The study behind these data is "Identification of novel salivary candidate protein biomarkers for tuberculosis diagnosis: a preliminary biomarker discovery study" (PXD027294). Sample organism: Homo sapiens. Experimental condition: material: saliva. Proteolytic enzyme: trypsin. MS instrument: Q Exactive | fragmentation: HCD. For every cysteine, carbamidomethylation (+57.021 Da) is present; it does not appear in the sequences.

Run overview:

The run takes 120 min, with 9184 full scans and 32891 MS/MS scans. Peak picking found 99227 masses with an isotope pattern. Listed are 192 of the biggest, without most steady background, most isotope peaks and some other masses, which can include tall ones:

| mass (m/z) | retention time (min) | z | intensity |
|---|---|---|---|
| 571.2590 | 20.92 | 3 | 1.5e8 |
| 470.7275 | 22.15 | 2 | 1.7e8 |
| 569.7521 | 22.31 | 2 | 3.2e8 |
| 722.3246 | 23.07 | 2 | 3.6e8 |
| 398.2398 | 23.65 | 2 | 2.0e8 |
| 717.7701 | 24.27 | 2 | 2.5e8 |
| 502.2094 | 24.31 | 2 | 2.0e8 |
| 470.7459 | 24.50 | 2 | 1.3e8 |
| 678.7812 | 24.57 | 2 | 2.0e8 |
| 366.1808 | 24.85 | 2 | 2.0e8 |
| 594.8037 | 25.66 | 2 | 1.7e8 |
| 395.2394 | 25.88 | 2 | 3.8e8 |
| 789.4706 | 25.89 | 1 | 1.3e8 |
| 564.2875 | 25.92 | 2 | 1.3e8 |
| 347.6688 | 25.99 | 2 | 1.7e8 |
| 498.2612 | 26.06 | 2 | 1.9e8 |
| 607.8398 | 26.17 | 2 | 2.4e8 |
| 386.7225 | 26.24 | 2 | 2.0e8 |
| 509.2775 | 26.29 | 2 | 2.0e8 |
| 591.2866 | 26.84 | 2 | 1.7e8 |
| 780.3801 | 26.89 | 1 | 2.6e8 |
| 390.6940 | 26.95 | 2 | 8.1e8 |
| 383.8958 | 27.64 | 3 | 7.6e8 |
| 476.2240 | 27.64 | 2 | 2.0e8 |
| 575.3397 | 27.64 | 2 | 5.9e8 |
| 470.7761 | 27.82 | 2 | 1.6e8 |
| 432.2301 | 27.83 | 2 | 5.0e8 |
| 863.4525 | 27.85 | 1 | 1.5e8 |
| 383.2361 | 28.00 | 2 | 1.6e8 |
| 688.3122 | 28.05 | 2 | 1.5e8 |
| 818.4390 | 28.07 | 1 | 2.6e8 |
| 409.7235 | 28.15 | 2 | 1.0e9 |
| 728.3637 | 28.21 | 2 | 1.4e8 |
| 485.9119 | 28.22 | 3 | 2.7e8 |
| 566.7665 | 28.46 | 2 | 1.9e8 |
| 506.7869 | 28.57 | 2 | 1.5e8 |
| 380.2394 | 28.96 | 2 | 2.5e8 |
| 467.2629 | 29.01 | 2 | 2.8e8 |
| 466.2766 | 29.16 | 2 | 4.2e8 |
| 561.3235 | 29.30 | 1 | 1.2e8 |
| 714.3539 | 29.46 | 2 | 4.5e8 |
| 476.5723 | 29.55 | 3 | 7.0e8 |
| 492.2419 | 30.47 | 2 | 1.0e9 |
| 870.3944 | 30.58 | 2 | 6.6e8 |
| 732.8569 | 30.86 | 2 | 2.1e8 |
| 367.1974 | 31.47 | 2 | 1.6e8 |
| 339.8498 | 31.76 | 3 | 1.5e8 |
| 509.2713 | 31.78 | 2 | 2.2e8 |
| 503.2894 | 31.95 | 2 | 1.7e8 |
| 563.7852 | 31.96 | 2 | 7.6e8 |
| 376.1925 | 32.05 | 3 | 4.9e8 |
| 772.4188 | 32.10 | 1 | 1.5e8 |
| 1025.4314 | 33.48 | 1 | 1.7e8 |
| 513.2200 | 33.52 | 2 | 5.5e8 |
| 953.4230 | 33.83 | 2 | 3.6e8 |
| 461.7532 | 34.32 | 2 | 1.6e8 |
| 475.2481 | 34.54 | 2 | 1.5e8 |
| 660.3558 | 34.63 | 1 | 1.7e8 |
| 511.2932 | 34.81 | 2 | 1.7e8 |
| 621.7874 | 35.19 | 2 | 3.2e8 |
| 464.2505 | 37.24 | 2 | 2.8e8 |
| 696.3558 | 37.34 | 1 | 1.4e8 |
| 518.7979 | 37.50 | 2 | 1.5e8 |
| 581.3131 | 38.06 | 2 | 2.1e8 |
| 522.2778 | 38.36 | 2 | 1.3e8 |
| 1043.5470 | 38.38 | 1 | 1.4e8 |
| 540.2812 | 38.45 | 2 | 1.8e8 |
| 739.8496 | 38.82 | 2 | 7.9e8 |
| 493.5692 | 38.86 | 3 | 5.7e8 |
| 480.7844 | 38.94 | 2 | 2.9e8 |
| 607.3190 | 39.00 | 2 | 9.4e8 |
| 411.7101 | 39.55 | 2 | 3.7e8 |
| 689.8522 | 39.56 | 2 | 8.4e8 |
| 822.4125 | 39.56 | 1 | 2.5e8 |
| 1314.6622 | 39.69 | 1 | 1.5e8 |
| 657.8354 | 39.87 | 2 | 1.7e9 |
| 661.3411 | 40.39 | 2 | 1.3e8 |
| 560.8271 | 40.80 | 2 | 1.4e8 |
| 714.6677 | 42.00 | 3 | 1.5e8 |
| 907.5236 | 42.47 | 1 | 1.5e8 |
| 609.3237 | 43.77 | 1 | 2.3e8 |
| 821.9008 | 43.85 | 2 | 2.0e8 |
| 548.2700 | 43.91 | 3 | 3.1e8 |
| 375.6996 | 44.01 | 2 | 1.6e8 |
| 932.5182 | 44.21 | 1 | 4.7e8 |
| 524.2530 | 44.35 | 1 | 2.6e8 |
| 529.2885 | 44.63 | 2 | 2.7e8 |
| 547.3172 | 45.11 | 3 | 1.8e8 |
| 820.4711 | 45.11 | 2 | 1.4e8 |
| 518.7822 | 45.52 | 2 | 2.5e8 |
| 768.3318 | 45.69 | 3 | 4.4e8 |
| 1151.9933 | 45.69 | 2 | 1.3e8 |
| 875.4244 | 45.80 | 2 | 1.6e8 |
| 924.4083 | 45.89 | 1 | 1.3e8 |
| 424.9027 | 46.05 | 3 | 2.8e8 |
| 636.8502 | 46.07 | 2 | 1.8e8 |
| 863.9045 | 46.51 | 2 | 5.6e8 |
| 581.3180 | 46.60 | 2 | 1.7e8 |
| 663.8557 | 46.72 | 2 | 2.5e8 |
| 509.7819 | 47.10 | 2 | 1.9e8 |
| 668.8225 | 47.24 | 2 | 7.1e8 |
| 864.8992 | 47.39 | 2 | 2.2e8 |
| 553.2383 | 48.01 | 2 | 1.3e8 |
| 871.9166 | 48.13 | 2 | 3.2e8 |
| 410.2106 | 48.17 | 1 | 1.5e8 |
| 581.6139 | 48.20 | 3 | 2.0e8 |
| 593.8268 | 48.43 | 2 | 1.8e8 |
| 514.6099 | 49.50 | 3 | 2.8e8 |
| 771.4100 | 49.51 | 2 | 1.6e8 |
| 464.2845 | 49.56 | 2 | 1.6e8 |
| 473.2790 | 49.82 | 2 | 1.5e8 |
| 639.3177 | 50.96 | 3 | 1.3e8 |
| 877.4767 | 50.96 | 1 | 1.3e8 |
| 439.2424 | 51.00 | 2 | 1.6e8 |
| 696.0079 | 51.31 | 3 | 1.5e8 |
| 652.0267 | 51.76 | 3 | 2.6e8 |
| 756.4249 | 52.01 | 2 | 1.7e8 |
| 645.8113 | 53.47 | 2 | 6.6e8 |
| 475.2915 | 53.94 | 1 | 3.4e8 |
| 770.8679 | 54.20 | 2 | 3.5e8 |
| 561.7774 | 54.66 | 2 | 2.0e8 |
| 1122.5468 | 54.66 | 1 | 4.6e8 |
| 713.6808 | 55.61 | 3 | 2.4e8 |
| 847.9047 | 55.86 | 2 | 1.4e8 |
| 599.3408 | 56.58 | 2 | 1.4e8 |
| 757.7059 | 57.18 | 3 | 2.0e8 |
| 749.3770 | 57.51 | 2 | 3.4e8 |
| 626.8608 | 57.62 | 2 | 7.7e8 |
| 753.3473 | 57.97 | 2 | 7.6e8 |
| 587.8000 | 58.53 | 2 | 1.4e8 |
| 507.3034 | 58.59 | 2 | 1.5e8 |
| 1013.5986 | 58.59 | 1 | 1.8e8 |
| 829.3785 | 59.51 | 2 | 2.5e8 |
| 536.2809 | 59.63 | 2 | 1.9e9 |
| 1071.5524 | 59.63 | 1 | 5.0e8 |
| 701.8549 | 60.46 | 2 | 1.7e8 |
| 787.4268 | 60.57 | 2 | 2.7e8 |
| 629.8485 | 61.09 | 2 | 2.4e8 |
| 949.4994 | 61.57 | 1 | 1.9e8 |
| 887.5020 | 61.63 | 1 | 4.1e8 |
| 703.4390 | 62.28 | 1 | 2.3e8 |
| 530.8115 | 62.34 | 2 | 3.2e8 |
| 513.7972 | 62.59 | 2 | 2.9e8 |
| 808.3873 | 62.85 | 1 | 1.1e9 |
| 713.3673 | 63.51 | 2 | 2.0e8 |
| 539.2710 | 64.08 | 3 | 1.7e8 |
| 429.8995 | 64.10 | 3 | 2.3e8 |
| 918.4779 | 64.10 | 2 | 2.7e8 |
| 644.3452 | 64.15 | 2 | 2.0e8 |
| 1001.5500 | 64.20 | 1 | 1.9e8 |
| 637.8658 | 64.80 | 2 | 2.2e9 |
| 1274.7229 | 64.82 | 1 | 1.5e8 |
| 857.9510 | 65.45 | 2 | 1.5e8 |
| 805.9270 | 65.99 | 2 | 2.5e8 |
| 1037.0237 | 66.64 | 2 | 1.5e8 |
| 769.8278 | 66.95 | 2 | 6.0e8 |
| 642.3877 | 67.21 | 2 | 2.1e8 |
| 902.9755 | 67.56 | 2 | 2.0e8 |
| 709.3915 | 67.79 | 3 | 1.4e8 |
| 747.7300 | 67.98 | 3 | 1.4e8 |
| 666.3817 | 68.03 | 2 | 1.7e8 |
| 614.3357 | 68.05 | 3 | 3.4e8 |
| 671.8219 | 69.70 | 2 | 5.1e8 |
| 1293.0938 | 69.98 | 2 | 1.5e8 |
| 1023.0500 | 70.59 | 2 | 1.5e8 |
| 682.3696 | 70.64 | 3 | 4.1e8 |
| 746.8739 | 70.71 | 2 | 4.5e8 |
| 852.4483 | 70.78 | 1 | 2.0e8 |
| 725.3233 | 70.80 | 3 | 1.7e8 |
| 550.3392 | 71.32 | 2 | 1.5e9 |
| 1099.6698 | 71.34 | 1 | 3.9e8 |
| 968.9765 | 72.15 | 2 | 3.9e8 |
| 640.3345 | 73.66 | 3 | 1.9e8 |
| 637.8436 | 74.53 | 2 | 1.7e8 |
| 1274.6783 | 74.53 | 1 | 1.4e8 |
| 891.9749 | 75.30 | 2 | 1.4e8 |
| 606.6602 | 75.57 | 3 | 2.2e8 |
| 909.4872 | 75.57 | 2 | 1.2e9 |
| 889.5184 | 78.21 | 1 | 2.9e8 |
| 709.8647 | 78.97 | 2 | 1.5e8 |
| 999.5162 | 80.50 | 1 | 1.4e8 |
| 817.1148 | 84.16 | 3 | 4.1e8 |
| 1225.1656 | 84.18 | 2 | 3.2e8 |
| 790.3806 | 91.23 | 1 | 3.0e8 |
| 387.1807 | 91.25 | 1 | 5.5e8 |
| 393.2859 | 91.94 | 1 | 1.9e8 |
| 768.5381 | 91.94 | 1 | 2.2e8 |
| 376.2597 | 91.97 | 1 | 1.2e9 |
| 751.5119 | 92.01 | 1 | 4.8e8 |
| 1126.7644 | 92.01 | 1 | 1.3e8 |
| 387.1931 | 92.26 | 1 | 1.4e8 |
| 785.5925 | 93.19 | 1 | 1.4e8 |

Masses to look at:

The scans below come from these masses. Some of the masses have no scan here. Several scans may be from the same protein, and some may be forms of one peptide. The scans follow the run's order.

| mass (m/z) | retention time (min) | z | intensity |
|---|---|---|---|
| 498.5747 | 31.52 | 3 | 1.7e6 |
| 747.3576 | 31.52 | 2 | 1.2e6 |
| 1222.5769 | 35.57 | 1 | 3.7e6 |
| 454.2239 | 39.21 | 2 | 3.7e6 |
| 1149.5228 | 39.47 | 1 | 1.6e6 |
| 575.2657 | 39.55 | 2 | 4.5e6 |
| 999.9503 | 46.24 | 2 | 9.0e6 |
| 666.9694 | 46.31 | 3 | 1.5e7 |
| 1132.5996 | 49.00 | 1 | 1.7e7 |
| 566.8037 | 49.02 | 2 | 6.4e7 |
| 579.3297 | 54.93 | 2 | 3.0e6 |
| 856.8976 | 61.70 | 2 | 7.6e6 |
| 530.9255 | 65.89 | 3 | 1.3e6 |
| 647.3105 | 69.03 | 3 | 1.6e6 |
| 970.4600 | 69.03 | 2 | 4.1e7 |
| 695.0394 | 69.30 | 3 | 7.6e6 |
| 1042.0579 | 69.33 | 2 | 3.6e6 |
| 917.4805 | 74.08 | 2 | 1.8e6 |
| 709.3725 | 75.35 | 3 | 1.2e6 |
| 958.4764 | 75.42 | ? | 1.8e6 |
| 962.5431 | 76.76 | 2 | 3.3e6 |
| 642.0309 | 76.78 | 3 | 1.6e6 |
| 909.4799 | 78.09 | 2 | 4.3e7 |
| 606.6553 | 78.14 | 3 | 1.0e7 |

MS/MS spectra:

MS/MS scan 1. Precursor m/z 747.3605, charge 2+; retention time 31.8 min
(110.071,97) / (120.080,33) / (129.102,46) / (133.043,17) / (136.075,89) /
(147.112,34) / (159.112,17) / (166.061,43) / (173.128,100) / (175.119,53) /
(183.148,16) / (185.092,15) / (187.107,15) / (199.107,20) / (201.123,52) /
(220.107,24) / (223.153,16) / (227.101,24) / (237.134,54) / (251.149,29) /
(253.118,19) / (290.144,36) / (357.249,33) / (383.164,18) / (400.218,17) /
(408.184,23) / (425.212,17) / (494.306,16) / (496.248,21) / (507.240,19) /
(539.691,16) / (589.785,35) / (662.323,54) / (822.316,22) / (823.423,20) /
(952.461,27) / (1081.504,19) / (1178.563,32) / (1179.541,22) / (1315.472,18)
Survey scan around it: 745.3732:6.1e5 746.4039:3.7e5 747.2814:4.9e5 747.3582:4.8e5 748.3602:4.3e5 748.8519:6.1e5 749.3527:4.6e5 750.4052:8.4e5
Marked peaks: 147.11 y1, 357.25 y3, 494.31 y4, 823.42 y7, 952.46 y8, 1081.50 y9, 1178.56 y10, 589.79 y10 2+, 201.12 b2, 129.10 y1-H2O, 173.13 a2, 110.07 immonium H
ID: SLDPEEEAEHPIK, probability 0.99
Protein: Protein-glutamine gamma-glutamyltransferase E (TGM3, Q08188)

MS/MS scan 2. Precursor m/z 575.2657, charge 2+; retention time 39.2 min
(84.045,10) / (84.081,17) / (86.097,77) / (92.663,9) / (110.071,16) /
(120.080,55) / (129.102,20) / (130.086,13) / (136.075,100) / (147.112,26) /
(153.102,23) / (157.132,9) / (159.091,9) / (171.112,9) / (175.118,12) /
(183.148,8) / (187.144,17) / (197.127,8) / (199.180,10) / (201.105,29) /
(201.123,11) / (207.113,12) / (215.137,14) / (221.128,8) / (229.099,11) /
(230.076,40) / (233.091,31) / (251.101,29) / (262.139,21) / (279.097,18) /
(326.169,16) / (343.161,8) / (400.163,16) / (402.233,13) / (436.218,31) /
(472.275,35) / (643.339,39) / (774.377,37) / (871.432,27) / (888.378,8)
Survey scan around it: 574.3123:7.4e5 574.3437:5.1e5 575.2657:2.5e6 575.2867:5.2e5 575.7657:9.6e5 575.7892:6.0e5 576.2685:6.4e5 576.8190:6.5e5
Marked peaks: 147.11 y1, 262.14 y2, 472.28 y4, 643.34 y6, 774.38 y7, 871.43 y8, 436.22 y8 2+, 279.10 b2, 129.10 y1-H2O, 130.09 y1-NH3, 251.10 a2, 201.11 PM-CO internal, 229.10 PM internal, 326.17 PLD internal, 400.16 PMGN internal, 84.08 immonium K-NH3, 86.10 immonium L/I, 136.08 immonium Y
ID: YDPMGNPLDK, probability 0.99
Protein: Protein-glutamine gamma-glutamyltransferase E (TGM3, Q08188)

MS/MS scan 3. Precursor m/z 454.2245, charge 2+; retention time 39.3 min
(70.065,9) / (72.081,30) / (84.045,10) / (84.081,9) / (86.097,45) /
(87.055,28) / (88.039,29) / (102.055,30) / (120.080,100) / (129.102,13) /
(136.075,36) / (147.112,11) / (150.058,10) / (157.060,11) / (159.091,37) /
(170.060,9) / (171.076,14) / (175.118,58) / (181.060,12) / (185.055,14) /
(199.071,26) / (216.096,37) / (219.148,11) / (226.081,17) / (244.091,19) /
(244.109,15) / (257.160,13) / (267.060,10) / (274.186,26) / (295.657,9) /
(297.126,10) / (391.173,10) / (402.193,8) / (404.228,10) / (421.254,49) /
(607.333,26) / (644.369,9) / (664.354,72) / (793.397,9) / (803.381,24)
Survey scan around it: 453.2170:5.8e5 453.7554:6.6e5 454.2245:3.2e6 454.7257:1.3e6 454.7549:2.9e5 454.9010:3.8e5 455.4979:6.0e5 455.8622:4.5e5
Marked peaks: 175.12 y1, 274.19 y2, 421.25 y3, 607.33 y4, 664.35 y5, 793.40 y6, 244.09 b2, 257.16 y2-NH3, 404.23 y3-NH3, 295.66 y4-NH3 2+, 226.08 b2-H2O, 87.06 a1, 216.10 a2, 244.11 GW internal, 391.17 GWF internal, 72.08 immonium V, 84.05 immonium E-H2O, 102.06 immonium E, 120.08 immonium F, 159.09 immonium W
ID: NEGWFVR, probability 0.99
Protein: Protein-glutamine gamma-glutamyltransferase E (TGM3, Q08188)

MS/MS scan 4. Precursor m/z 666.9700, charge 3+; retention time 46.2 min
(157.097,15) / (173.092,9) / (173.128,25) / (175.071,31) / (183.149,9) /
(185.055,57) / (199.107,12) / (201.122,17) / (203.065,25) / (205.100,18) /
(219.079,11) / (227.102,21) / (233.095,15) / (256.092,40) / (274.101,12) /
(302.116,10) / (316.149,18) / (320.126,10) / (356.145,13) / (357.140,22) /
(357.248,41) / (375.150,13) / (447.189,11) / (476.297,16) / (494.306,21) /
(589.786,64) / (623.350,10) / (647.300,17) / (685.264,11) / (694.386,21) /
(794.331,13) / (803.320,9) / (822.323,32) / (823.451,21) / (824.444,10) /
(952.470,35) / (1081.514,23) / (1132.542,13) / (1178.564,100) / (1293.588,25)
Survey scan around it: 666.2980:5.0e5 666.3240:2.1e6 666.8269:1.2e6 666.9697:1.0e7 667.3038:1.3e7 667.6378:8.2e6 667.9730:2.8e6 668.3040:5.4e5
Relative to scan 1, this peptide measures about 505.18 Da heavier. Recurring here: scan 1's y3, y4, y8, y9, y10 and y10 2+.
Marked peaks: 357.25 y3, 494.31 y4, 623.35 y5, 694.39 y6, 952.47 y8, 1081.51 y9, 1178.56 y10, 589.79 y10 2+, 1293.59 y11, 647.30 y11 2+, 203.07 b2, 274.10 b3, 375.15 b4, 476.30 y4-H2O, 185.06 b2-H2O, 256.09 b3-H2O, 357.14 b4-H2O, 803.32 b8-H2O, 175.07 a2, 173.09 AT internal, 173.13 SL-CO internal, 199.11 PE-CO internal, 201.12 SL internal, 205.10 TM-CO internal, 219.08 MS internal, 227.10 PE internal, 233.10 TM internal, 302.12 TMS-H2O internal, 316.15 SLD internal, 320.13 TMS internal, 356.15 PEE internal, 447.19 MSLD internal, 685.26 PEEEAE internal
ID: DSATMSLDPEEEAEHPIK, probability 0.99
Protein: Protein-glutamine gamma-glutamyltransferase E (TGM3, Q08188)

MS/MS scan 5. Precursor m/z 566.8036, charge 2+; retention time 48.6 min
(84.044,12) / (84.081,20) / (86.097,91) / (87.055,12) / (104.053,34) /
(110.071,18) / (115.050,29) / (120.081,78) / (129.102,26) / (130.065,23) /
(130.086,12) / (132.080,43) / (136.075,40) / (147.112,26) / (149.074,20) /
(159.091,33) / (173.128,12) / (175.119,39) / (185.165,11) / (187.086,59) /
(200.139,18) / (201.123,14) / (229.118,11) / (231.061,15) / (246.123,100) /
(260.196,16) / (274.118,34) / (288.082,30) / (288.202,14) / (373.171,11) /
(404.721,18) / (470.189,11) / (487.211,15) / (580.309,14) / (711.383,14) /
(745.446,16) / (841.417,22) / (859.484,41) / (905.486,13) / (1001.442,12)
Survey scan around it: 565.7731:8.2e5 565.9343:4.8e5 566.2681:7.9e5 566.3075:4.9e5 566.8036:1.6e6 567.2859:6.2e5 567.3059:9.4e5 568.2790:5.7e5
Marked peaks: 147.11 y1, 260.20 y2, 745.45 y7, 859.48 y8, 274.12 b2, 129.10 y1-H2O, 130.09 y1-NH3, 246.12 a2, 373.17 GSVE internal, 84.04 immonium E-H2O, 84.08 immonium K-NH3, 86.10 immonium L/I, 87.06 immonium N, 159.09 immonium W
ID: SWNGSVEILK, probability 0.90
Protein: Protein-glutamine gamma-glutamyltransferase E (TGM3, Q08188)

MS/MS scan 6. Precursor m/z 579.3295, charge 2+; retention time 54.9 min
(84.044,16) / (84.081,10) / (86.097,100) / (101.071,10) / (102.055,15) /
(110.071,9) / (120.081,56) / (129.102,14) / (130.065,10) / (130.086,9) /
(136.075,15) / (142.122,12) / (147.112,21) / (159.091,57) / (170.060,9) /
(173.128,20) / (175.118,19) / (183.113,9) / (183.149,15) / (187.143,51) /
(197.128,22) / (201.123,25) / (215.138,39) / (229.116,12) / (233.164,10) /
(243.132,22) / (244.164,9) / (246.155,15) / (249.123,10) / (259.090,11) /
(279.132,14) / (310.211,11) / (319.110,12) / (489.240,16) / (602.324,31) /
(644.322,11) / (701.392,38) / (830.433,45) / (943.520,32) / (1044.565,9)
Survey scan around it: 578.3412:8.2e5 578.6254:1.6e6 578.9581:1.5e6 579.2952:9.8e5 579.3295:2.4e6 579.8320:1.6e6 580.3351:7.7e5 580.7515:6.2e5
Marked peaks: 175.12 y1, 246.16 y2, 489.24 y4, 602.32 y5, 701.39 y6, 830.43 y7, 943.52 y8, 1044.57 y9, 215.14 b2, 197.13 b2-H2O, 310.21 b3-H2O, 187.14 a2, 201.12 EV-CO internal, 229.12 EV internal, 243.13 LE internal, 84.04 immonium E-H2O, 86.10 immonium L/I, 102.06 immonium E
ID: LTLEVLNEAR, probability 0.99
Protein: Protein-glutamine gamma-glutamyltransferase E (TGM3, Q08188)

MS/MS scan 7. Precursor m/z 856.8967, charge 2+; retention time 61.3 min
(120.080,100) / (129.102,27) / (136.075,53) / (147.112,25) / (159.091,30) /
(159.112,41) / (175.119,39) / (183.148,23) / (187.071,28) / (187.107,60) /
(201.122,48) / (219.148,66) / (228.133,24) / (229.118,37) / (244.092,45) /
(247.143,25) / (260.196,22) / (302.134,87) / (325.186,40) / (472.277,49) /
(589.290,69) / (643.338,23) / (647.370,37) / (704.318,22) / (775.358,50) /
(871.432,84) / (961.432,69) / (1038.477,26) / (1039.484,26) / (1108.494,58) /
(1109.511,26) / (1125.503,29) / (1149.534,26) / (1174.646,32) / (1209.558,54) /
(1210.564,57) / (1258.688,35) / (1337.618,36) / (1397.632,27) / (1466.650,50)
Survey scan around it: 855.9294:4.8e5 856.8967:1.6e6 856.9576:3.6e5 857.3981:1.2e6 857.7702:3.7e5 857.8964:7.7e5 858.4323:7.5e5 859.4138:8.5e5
Against scan 2, the neutral mass is about 563.26 Da heavier. The peaks in common include that scan's y1, y4, y6 and y8.
Marked peaks: 147.11 y1, 472.28 y4, 643.34 y6, 871.43 y8, 1149.53 y10, 187.11 b2, 302.13 b3, 129.10 y1-H2O, 159.11 a2, 325.19 NPL internal, 136.08 immonium Y
ID: SVDVYYDPMGNPLDK, probability 0.99
Protein: Protein-glutamine gamma-glutamyltransferase E (TGM3, Q08188)

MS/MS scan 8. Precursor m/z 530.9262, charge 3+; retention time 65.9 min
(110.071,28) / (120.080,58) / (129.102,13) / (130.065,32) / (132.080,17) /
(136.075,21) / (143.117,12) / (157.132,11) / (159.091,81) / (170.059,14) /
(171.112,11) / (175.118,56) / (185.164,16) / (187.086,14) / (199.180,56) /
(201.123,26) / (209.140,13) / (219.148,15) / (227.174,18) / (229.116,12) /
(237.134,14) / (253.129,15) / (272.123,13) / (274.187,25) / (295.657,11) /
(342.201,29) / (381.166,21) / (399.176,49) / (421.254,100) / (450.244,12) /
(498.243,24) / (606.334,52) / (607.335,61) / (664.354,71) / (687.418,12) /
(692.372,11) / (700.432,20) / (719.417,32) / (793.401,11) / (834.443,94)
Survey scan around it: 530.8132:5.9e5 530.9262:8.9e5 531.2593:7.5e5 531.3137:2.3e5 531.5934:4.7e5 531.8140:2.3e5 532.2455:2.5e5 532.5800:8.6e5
Compared with scan 3, the neutral mass is about 683.32 Da heavier. Shared peaks include scan 3's y1, y2, y3, y4, y5 and y6.
Marked peaks: 175.12 y1, 274.19 y2, 421.25 y3, 607.34 y4, 664.35 y5, 793.40 y6, 399.18 b3, 498.24 b4, 295.66 y4-NH3 2+, 381.17 b3-H2O, 209.14 HV-CO internal, 237.13 HV internal, 110.07 immonium H, 120.08 immonium F, 159.09 immonium W
ID: NFHVWNEGWFVR, probability 0.99
Protein: Protein-glutamine gamma-glutamyltransferase E (TGM3, Q08188)

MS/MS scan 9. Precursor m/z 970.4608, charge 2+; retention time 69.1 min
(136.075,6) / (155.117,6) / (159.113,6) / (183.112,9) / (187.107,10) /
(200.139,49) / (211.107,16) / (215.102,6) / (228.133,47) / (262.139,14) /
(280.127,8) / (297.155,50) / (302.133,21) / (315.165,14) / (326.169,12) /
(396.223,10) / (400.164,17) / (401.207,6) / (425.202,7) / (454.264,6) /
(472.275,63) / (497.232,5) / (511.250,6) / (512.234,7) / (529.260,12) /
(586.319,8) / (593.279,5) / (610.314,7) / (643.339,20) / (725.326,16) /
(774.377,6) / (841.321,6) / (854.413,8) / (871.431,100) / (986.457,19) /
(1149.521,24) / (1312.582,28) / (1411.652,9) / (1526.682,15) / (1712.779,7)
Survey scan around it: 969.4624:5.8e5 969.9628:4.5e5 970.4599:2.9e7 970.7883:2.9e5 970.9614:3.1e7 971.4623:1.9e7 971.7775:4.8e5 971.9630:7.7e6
Compared with scan 7, this peptide measures about 227.13 Da heavier. Recurring here: that scan's y4, y6, y8 and y10. Moved by the same mass: that scan's b3 to 529.26 (b5 here).
Marked peaks: 262.14 y2, 472.28 y4, 586.32 y5, 643.34 y6, 774.38 y7, 871.43 y8, 986.46 y9, 1149.52 y10, 1312.58 y11, 1411.65 y12, 1526.68 y13, 1712.78 y15, 228.13 b2, 315.17 b3, 529.26 b5, 454.26 y4-H2O, 854.41 y8-NH3, 211.11 b2-NH3, 297.16 b3-H2O, 396.22 b4-H2O, 511.25 b5-H2O, 512.23 b5-NH3, 610.31 b6-H2O, 200.14 a2, 159.11 SV-CO internal, 187.11 SV internal, 215.10 VD internal, 302.13 SVD internal, 326.17 PLD internal, 400.16 PMGN internal, 136.08 immonium Y
ID: NLSVDVYYDPMGNPLDK, probability 0.99
Protein: Protein-glutamine gamma-glutamyltransferase E (TGM3, Q08188)

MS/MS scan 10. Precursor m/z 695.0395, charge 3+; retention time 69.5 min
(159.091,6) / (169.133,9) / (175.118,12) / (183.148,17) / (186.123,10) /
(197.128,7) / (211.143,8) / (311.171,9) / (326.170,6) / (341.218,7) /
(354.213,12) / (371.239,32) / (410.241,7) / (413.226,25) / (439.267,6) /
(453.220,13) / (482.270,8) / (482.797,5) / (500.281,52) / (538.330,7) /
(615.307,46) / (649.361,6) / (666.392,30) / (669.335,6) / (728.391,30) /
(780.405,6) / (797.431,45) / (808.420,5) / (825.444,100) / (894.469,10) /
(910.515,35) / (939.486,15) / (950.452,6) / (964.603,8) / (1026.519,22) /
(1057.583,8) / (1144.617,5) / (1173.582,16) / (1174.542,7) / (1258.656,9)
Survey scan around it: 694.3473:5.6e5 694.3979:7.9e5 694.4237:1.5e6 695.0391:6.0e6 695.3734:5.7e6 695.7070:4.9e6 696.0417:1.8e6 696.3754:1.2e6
Marked peaks: 175.12 y1, 371.24 y3, 186.12 y3 2+, 500.28 y4, 615.31 y5, 728.39 y6, 825.44 y7, 413.23 y7 2+, 939.49 y8, 1026.52 y9, 1173.58 y10, 439.27 b4, 538.33 b5, 666.39 b6, 797.43 b7, 910.52 b8, 1057.58 b9, 1144.62 b10, 1258.66 b11, 354.21 y3-NH3, 482.27 y4-H2O, 808.42 y7-NH3, 649.36 b6-NH3, 780.41 b7-NH3, 169.13 PV-CO internal, 183.15 PL-CO internal, 197.13 PV internal, 211.14 PL internal, 311.17 PVN internal, 326.17 PLD internal, 410.24 PVNV internal, 669.34 PVNVQM internal
ID: KPVNVQMLFSNPLDEPVR, probability 0.99
Protein: Protein-glutamine gamma-glutamyltransferase E (TGM3, Q08188)

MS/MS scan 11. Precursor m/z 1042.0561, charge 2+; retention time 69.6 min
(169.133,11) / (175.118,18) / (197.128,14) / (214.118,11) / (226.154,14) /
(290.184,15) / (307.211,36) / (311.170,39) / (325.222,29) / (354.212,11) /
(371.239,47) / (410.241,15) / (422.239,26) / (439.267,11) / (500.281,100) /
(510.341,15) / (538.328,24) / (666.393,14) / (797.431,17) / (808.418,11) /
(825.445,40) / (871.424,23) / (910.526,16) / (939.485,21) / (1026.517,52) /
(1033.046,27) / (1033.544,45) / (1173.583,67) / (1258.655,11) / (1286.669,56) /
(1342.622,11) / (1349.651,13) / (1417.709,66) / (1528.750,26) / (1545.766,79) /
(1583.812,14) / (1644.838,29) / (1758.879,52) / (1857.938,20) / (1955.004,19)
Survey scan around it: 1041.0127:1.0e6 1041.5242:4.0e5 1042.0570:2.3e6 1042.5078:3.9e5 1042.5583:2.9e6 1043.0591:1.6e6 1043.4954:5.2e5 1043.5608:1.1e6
Same neutral mass as scan 10, at another charge and at about the same time. Recurring here: scan 10's b11, y1, y3, y4, y7, y8, y9 and y10.
Marked peaks: 175.12 y1, 371.24 y3, 500.28 y4, 825.45 y7, 939.49 y8, 1026.52 y9, 1173.58 y10, 1286.67 y11, 1417.71 y12, 1545.77 y13, 1644.84 y14, 1758.88 y15, 1857.94 y16, 1955.00 y17, 226.15 b2, 325.22 b3, 439.27 b4, 538.33 b5, 666.39 b6, 797.43 b7, 1258.66 b11, 1583.81 b14, 354.21 y3-NH3, 808.42 y7-NH3, 1528.75 y13-NH3, 871.42 y15-NH3 2+, 307.21 b3-H2O, 422.24 b4-NH3, 510.34 a5, 1033.05 prec-H2O 2+, 1033.54 prec-NH3 2+, 169.13 PV-CO internal, 197.13 PV internal, 214.12 VN internal, 311.17 PVN internal, 410.24 PVNV internal
ID: KPVNVQMLFSNPLDEPVR, probability 0.99
Protein: Protein-glutamine gamma-glutamyltransferase E (TGM3, Q08188)

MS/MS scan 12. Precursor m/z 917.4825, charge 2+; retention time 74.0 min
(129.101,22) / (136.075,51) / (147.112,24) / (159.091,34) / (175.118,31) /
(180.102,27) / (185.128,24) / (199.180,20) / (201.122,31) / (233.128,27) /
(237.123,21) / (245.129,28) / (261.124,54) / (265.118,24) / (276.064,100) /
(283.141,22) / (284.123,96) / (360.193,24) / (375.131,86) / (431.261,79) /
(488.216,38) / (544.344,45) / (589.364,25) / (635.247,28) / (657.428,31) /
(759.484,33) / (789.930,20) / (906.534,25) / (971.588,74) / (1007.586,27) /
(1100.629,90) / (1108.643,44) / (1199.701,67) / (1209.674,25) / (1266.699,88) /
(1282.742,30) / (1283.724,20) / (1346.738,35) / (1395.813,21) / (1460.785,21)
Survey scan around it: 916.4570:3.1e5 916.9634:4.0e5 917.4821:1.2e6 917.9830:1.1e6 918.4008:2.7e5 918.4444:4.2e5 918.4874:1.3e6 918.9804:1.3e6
Marked peaks: 147.11 y1, 431.26 y4, 544.34 y5, 657.43 y6, 971.59 y10, 1100.63 y11, 1199.70 y12, 1346.74 y13, 276.06 b2, 375.13 b3, 488.22 b4, 635.25 b5, 129.10 y1-H2O, 1395.81 y14-CH4SO, 261.12 LM[Oxidation] internal, 360.19 VLM[Oxidation] internal
ID: DCVLM[Oxidation]VEGSGLLLGNLK, probability 0.90
Protein: Protein-glutamine gamma-glutamyltransferase E (TGM3, Q08188)

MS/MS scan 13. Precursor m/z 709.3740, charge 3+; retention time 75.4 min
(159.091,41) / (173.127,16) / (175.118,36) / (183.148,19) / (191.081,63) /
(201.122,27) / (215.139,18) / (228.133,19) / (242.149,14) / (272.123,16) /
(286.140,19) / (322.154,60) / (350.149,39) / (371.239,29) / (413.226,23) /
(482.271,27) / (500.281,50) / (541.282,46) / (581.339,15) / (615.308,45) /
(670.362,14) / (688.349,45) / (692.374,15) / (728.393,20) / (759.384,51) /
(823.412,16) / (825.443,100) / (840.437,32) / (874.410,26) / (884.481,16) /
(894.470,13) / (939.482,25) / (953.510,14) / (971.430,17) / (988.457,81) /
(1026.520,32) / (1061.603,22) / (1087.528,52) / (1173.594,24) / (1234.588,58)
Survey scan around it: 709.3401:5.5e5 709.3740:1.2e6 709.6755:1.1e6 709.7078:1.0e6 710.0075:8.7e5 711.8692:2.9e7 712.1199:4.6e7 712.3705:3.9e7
Compared with scan 11, this peptide measures about 43.00 Da heavier. Recurring here: that scan's y1, y3, y4, y7, y8, y9 and y10. Moved by the same mass: that scan's b4 to 482.27, b5 to 581.34, b7 to 840.44.
Marked peaks: 175.12 y1, 371.24 y3, 500.28 y4, 615.31 y5, 728.39 y6, 825.44 y7, 413.23 y7 2+, 939.48 y8, 1026.52 y9, 1173.59 y10, 482.27 b4, 581.34 b5, 840.44 b7, 692.37 b6-NH3, 823.41 b7-NH3
ID: K[Carbamyl]PVNVQMLFSNPLDEPVR, probability 0.75 / [Carbamyl]-KPVNVQMLFSNPLDEPVR, probability 0.15
Positional isomers that this scan does not fully resolve.
Protein: Protein-glutamine gamma-glutamyltransferase E (TGM3, Q08188)

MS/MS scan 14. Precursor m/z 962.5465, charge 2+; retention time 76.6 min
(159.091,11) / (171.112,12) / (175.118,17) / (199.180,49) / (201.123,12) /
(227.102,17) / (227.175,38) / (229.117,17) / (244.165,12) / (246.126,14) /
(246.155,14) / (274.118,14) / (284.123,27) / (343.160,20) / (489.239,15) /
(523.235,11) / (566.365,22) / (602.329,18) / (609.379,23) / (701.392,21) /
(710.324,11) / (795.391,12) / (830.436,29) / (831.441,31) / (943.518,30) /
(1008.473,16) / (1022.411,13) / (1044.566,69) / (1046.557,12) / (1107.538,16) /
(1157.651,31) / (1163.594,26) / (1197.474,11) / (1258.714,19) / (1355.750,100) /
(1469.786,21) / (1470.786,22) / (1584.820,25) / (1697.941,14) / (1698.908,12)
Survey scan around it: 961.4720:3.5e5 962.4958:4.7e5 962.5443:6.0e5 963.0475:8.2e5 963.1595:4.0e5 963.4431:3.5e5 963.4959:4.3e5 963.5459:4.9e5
Compared with scan 6, the neutral mass is about 766.43 Da heavier. Shared peaks include scan 6's y1, y2, y4, y5, y6, y7, y8 and y9.
Marked peaks: 175.12 y1, 246.16 y2, 489.24 y4, 602.33 y5, 701.39 y6, 830.44 y7, 943.52 y8, 1044.57 y9, 1157.65 y10, 1355.75 y12, 1469.79 y13, 1584.82 y14, 227.18 b2, 199.18 a2, 201.12 LD-CO internal, 229.12 LD internal, 343.16 LDN internal, 831.44 y7 isotope, 1470.79 y13 isotope
ID: IILDNPTLTLEVLNEAR, probability 0.99
Protein: Protein-glutamine gamma-glutamyltransferase E (TGM3, Q08188)

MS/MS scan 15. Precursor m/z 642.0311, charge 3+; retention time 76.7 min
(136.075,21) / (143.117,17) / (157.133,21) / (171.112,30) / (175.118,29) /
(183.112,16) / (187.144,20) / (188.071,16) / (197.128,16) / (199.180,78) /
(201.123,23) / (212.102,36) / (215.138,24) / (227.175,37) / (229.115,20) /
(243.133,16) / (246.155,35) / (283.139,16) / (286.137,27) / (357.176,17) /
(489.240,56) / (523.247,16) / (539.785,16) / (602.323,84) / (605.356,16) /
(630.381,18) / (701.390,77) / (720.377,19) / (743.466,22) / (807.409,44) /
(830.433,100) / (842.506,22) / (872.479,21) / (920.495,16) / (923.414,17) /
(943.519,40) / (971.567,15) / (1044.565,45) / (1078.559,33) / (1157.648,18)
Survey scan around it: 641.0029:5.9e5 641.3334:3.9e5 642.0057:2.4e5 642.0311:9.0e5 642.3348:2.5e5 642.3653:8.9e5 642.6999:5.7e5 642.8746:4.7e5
Same neutral mass as scan 14, at another charge and at about the same time. Recurring here: that scan's y2, y4, y5, y6, y7, y8, y9 and y10.
Marked peaks: 175.12 y1, 246.16 y2, 489.24 y4, 602.32 y5, 701.39 y6, 830.43 y7, 943.52 y8, 1044.57 y9, 1157.65 y10, 227.18 b2, 199.18 a2, 187.14 TL-CO internal, 197.13 TL-H2O internal, 201.12 LD-CO internal, 212.10 NP internal, 215.14 TL internal, 229.12 LD internal, 243.13 LE internal, 357.18 LNE internal
ID: IILDNPTLTLEVLNEAR, probability 0.99
Protein: Protein-glutamine gamma-glutamyltransferase E (TGM3, Q08188)

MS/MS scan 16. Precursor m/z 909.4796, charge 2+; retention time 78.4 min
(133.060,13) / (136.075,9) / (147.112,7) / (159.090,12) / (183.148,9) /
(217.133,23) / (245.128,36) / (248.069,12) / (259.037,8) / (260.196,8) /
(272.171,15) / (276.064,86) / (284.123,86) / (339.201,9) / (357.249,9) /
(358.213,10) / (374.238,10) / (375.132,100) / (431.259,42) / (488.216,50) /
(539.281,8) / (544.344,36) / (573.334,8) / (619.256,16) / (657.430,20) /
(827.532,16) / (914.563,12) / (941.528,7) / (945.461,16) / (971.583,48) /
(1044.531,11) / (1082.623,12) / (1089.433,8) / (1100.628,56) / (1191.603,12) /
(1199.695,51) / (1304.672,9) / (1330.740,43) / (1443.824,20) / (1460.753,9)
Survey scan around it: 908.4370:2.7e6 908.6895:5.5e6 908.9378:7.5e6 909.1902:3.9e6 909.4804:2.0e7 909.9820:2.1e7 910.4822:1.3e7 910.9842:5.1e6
Against scan 12, the neutral mass is about 16.01 Da lighter. Shared peaks include that scan's b4, y1, y4, y5, y6, y10, y11 and y12. Shifted by that mass: scan 12's b5 to 619.26, y13 to 1330.74.
Marked peaks: 147.11 y1, 260.20 y2, 374.24 y3, 431.26 y4, 544.34 y5, 657.43 y6, 827.53 y8, 914.56 y9, 971.58 y10, 1100.63 y11, 1199.70 y12, 1330.74 y13, 1443.82 y14, 276.06 b2, 375.13 b3, 488.22 b4, 619.26 b5, 1082.62 y11-H2O, 248.07 a2
ID: DCVLMVEGSGLLLGNLK, probability 0.99
Protein: Protein-glutamine gamma-glutamyltransferase E (TGM3, Q08188)
Likely interfering peptide: YLCGAHSDGQLQEGSPIQAWQLFVNEESTIPR (4+), giving 272.17 y2, 573.33 y5, 945.46 y8, 1044.53 y9, 1089.43 b10, 1191.60 y10, 1304.67 y11

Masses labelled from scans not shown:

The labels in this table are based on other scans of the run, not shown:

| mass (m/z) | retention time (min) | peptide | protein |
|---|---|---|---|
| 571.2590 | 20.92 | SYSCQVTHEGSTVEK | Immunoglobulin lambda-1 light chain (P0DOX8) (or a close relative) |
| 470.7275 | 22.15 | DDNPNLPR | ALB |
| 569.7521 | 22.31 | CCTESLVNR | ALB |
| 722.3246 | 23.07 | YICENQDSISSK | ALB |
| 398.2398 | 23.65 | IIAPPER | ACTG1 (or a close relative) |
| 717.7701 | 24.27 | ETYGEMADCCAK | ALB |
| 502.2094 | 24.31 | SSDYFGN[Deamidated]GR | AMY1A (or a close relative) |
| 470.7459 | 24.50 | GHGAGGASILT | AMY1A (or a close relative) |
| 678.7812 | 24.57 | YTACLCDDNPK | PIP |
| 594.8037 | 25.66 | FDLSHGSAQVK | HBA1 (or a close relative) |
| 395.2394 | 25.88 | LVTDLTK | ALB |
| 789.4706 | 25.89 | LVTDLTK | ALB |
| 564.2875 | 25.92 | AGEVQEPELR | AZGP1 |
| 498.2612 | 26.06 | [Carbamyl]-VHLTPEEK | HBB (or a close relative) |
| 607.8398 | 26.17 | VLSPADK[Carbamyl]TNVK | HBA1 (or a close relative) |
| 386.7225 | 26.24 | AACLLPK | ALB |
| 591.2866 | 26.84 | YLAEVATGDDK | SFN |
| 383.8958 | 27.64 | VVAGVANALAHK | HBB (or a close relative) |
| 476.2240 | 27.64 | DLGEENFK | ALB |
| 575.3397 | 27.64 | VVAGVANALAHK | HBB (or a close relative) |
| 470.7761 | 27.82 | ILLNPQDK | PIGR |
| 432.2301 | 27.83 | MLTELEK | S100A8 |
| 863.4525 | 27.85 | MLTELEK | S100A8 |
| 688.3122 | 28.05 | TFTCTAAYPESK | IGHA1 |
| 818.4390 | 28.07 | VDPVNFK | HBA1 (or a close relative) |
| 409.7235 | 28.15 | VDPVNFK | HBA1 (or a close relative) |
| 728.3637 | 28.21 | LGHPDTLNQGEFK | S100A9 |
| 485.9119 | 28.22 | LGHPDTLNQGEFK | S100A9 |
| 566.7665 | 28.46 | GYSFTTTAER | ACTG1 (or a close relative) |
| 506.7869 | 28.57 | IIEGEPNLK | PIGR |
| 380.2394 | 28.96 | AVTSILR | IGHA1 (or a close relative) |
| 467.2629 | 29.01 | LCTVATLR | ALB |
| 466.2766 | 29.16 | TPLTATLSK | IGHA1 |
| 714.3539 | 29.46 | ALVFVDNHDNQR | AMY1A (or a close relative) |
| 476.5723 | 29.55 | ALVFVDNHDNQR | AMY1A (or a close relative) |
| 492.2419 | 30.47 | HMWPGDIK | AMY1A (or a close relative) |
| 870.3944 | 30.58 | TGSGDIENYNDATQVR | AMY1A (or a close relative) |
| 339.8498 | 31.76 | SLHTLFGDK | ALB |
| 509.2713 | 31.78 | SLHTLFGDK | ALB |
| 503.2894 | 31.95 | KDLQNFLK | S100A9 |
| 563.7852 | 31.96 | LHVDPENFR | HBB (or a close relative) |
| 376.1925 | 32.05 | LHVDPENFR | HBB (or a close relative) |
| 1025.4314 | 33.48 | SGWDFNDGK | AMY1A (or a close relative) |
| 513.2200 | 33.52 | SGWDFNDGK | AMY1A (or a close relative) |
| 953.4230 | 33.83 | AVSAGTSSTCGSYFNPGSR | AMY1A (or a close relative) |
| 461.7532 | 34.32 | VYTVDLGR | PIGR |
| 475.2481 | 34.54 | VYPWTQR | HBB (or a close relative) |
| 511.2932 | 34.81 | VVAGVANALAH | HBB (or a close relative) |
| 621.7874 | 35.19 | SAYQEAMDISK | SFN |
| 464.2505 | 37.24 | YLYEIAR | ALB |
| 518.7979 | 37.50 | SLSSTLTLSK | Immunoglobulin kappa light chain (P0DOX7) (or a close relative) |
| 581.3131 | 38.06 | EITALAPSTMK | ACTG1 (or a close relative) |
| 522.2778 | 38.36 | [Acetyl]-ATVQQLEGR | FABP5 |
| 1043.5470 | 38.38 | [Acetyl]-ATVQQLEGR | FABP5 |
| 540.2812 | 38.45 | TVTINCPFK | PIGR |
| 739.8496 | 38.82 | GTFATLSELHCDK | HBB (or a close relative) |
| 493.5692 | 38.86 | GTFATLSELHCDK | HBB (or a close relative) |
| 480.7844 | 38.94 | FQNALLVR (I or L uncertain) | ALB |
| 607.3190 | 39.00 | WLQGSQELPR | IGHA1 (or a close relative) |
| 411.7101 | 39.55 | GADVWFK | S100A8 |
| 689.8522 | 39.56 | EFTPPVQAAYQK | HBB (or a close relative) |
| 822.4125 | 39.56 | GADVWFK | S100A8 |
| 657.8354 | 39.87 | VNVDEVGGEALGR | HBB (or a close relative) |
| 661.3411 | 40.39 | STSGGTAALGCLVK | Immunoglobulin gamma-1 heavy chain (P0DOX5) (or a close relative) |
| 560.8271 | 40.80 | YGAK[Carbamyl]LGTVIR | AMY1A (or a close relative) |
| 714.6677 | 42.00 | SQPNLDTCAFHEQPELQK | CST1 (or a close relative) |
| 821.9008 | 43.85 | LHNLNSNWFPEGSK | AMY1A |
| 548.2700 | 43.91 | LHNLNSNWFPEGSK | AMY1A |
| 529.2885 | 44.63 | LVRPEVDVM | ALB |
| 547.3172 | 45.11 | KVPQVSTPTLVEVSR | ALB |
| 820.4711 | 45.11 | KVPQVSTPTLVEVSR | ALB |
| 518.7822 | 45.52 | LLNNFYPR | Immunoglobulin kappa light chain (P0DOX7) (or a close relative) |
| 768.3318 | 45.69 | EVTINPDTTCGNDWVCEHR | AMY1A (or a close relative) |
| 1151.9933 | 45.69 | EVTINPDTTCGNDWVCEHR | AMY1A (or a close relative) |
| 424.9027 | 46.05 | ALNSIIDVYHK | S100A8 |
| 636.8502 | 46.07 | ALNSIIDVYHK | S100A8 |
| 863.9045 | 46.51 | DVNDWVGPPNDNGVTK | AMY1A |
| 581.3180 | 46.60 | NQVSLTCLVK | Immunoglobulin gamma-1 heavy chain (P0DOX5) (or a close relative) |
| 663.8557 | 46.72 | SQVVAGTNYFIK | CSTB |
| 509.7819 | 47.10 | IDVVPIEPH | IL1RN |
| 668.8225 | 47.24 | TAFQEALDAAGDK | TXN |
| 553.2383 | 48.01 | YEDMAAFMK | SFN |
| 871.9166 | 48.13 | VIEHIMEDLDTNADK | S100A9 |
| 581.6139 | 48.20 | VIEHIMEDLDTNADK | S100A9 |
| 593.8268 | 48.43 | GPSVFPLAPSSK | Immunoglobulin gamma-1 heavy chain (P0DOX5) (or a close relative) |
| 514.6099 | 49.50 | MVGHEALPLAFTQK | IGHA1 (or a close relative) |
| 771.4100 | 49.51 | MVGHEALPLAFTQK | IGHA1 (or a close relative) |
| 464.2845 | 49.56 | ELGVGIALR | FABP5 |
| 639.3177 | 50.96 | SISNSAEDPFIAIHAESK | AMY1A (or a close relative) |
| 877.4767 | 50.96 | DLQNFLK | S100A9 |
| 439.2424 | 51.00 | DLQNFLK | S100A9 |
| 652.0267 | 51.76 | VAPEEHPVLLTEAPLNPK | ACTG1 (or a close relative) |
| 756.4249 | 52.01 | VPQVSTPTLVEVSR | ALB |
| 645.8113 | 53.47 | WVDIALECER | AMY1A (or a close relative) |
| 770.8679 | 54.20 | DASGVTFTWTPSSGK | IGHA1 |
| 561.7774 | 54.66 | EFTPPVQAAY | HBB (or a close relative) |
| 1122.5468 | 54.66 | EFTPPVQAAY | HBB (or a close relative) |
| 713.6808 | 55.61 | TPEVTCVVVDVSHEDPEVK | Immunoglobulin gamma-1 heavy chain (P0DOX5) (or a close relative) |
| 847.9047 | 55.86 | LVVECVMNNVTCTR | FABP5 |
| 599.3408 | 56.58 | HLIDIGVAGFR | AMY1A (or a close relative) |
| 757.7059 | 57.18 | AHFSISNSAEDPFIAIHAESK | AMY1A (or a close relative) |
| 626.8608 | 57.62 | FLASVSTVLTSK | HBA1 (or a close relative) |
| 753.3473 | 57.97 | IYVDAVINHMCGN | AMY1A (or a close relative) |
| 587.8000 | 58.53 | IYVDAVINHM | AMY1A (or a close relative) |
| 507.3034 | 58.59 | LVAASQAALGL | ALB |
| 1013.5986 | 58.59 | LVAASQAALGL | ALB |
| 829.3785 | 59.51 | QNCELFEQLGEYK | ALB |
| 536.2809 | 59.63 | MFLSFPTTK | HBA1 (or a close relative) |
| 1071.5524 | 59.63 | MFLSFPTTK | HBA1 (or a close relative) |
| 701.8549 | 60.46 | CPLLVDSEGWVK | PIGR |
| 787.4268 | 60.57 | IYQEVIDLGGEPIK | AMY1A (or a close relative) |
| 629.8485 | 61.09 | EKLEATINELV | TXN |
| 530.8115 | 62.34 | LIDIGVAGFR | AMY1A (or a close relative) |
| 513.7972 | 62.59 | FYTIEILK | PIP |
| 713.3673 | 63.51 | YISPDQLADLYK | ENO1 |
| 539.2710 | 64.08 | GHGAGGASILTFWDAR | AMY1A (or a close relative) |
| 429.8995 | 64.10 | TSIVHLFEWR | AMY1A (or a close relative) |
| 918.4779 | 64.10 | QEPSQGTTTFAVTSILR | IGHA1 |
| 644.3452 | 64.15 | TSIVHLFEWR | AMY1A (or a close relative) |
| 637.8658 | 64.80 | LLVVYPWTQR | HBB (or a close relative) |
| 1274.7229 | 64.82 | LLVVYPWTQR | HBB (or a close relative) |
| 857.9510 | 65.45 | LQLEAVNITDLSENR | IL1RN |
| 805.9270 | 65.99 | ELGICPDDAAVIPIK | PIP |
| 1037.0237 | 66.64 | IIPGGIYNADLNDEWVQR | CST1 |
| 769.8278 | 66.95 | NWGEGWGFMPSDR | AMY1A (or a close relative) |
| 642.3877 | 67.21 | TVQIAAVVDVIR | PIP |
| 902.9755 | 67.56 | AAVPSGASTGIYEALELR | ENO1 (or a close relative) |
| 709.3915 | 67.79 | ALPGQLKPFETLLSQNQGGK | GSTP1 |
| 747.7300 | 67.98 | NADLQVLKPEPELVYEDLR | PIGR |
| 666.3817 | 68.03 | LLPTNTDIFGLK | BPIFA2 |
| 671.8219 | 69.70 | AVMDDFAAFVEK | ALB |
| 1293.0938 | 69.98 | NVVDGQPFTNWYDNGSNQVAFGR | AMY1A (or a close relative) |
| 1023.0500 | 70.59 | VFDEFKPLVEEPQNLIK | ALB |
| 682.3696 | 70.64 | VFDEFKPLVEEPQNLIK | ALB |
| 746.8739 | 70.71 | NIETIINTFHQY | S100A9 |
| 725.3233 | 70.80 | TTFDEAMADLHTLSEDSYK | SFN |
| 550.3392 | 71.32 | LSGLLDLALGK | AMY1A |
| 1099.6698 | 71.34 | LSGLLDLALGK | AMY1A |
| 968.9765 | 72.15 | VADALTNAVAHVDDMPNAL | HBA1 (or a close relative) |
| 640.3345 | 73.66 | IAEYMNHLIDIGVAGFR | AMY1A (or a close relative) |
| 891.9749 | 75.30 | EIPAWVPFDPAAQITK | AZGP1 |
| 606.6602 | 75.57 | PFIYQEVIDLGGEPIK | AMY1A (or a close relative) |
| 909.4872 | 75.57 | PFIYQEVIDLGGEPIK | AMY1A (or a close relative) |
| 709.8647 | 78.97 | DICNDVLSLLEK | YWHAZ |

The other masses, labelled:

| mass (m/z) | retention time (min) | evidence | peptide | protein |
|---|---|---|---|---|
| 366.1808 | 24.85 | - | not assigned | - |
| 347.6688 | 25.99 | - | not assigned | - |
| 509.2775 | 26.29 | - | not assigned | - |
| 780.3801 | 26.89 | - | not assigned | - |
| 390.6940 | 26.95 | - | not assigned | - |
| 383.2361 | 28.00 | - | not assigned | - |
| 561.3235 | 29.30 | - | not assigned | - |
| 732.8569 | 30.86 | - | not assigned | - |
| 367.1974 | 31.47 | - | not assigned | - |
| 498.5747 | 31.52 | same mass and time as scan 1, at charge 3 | SLDPEEEAEHPIK | TGM3 |
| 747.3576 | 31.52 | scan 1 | SLDPEEEAEHPIK | TGM3 |
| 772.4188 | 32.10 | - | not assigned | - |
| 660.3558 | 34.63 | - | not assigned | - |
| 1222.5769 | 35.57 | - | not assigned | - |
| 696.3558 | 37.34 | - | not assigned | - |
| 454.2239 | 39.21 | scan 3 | NEGWFVR | TGM3 |
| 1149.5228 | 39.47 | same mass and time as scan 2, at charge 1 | YDPMGNPLDK | TGM3 |
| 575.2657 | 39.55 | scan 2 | YDPMGNPLDK | TGM3 |
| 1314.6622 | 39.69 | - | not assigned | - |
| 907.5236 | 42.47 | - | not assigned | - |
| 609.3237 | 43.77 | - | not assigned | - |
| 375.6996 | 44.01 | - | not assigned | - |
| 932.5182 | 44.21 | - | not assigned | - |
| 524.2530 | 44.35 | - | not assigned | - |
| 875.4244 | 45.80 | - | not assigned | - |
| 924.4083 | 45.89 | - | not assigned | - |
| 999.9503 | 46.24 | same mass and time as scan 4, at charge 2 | DSATMSLDPEEEAEHPIK | TGM3 |
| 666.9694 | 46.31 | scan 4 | DSATMSLDPEEEAEHPIK | TGM3 |
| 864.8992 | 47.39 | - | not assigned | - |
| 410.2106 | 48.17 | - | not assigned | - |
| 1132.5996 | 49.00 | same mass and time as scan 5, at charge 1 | SWNGSVEILK | TGM3 |
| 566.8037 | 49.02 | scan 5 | SWNGSVEILK | TGM3 |
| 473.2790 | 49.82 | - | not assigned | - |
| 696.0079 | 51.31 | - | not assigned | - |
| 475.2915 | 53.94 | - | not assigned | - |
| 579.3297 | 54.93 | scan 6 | LTLEVLNEAR | TGM3 |
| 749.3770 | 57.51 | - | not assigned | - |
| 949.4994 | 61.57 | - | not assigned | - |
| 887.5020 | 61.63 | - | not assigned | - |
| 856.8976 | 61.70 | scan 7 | SVDVYYDPMGNPLDK | TGM3 |
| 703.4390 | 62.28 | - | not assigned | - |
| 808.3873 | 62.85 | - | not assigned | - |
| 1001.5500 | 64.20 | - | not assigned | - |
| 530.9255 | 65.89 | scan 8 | NFHVWNEGWFVR | TGM3 |
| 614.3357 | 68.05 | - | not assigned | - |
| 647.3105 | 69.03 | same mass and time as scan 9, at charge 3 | NLSVDVYYDPMGNPLDK | TGM3 |
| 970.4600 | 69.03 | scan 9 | NLSVDVYYDPMGNPLDK | TGM3 |
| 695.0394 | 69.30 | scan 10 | KPVNVQMLFSNPLDEPVR | TGM3 |
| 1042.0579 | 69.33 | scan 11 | KPVNVQMLFSNPLDEPVR | TGM3 |
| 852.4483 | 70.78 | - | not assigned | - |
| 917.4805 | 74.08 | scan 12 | DCVLM[Oxidation]VEGSGLLLGNLK | TGM3 |
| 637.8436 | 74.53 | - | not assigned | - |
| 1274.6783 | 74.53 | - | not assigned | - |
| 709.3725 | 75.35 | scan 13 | K[Carbamyl]PVNVQMLFSNPLDEPVR (site uncertain) | TGM3 |
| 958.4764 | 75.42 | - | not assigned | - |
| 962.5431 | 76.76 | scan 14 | IILDNPTLTLEVLNEAR | TGM3 |
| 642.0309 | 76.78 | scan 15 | IILDNPTLTLEVLNEAR | TGM3 |
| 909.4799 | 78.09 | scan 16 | DCVLMVEGSGLLLGNLK | TGM3 |
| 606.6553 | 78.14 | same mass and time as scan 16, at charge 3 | DCVLMVEGSGLLLGNLK | TGM3 |
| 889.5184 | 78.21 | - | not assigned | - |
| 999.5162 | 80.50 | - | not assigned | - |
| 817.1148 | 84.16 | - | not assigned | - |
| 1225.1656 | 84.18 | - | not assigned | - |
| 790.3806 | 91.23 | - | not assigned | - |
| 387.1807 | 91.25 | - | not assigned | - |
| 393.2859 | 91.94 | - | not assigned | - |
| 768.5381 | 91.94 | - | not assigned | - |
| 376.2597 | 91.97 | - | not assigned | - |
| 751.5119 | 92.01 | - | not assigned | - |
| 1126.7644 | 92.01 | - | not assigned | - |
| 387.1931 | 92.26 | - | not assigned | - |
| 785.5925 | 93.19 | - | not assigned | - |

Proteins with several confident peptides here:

- Scans 1, 2, 3, 4, 5, 6, 7, 8, 9, 10, 11, 12, 13, 14, 15 and 16: 12 peptides of Protein-glutamine gamma-glutamyltransferase E (TGM3, Q08188). These scans cover residues 249-258, 306-322, 329-340, 537-554, 590-606 and 609-643 of its 693 residues.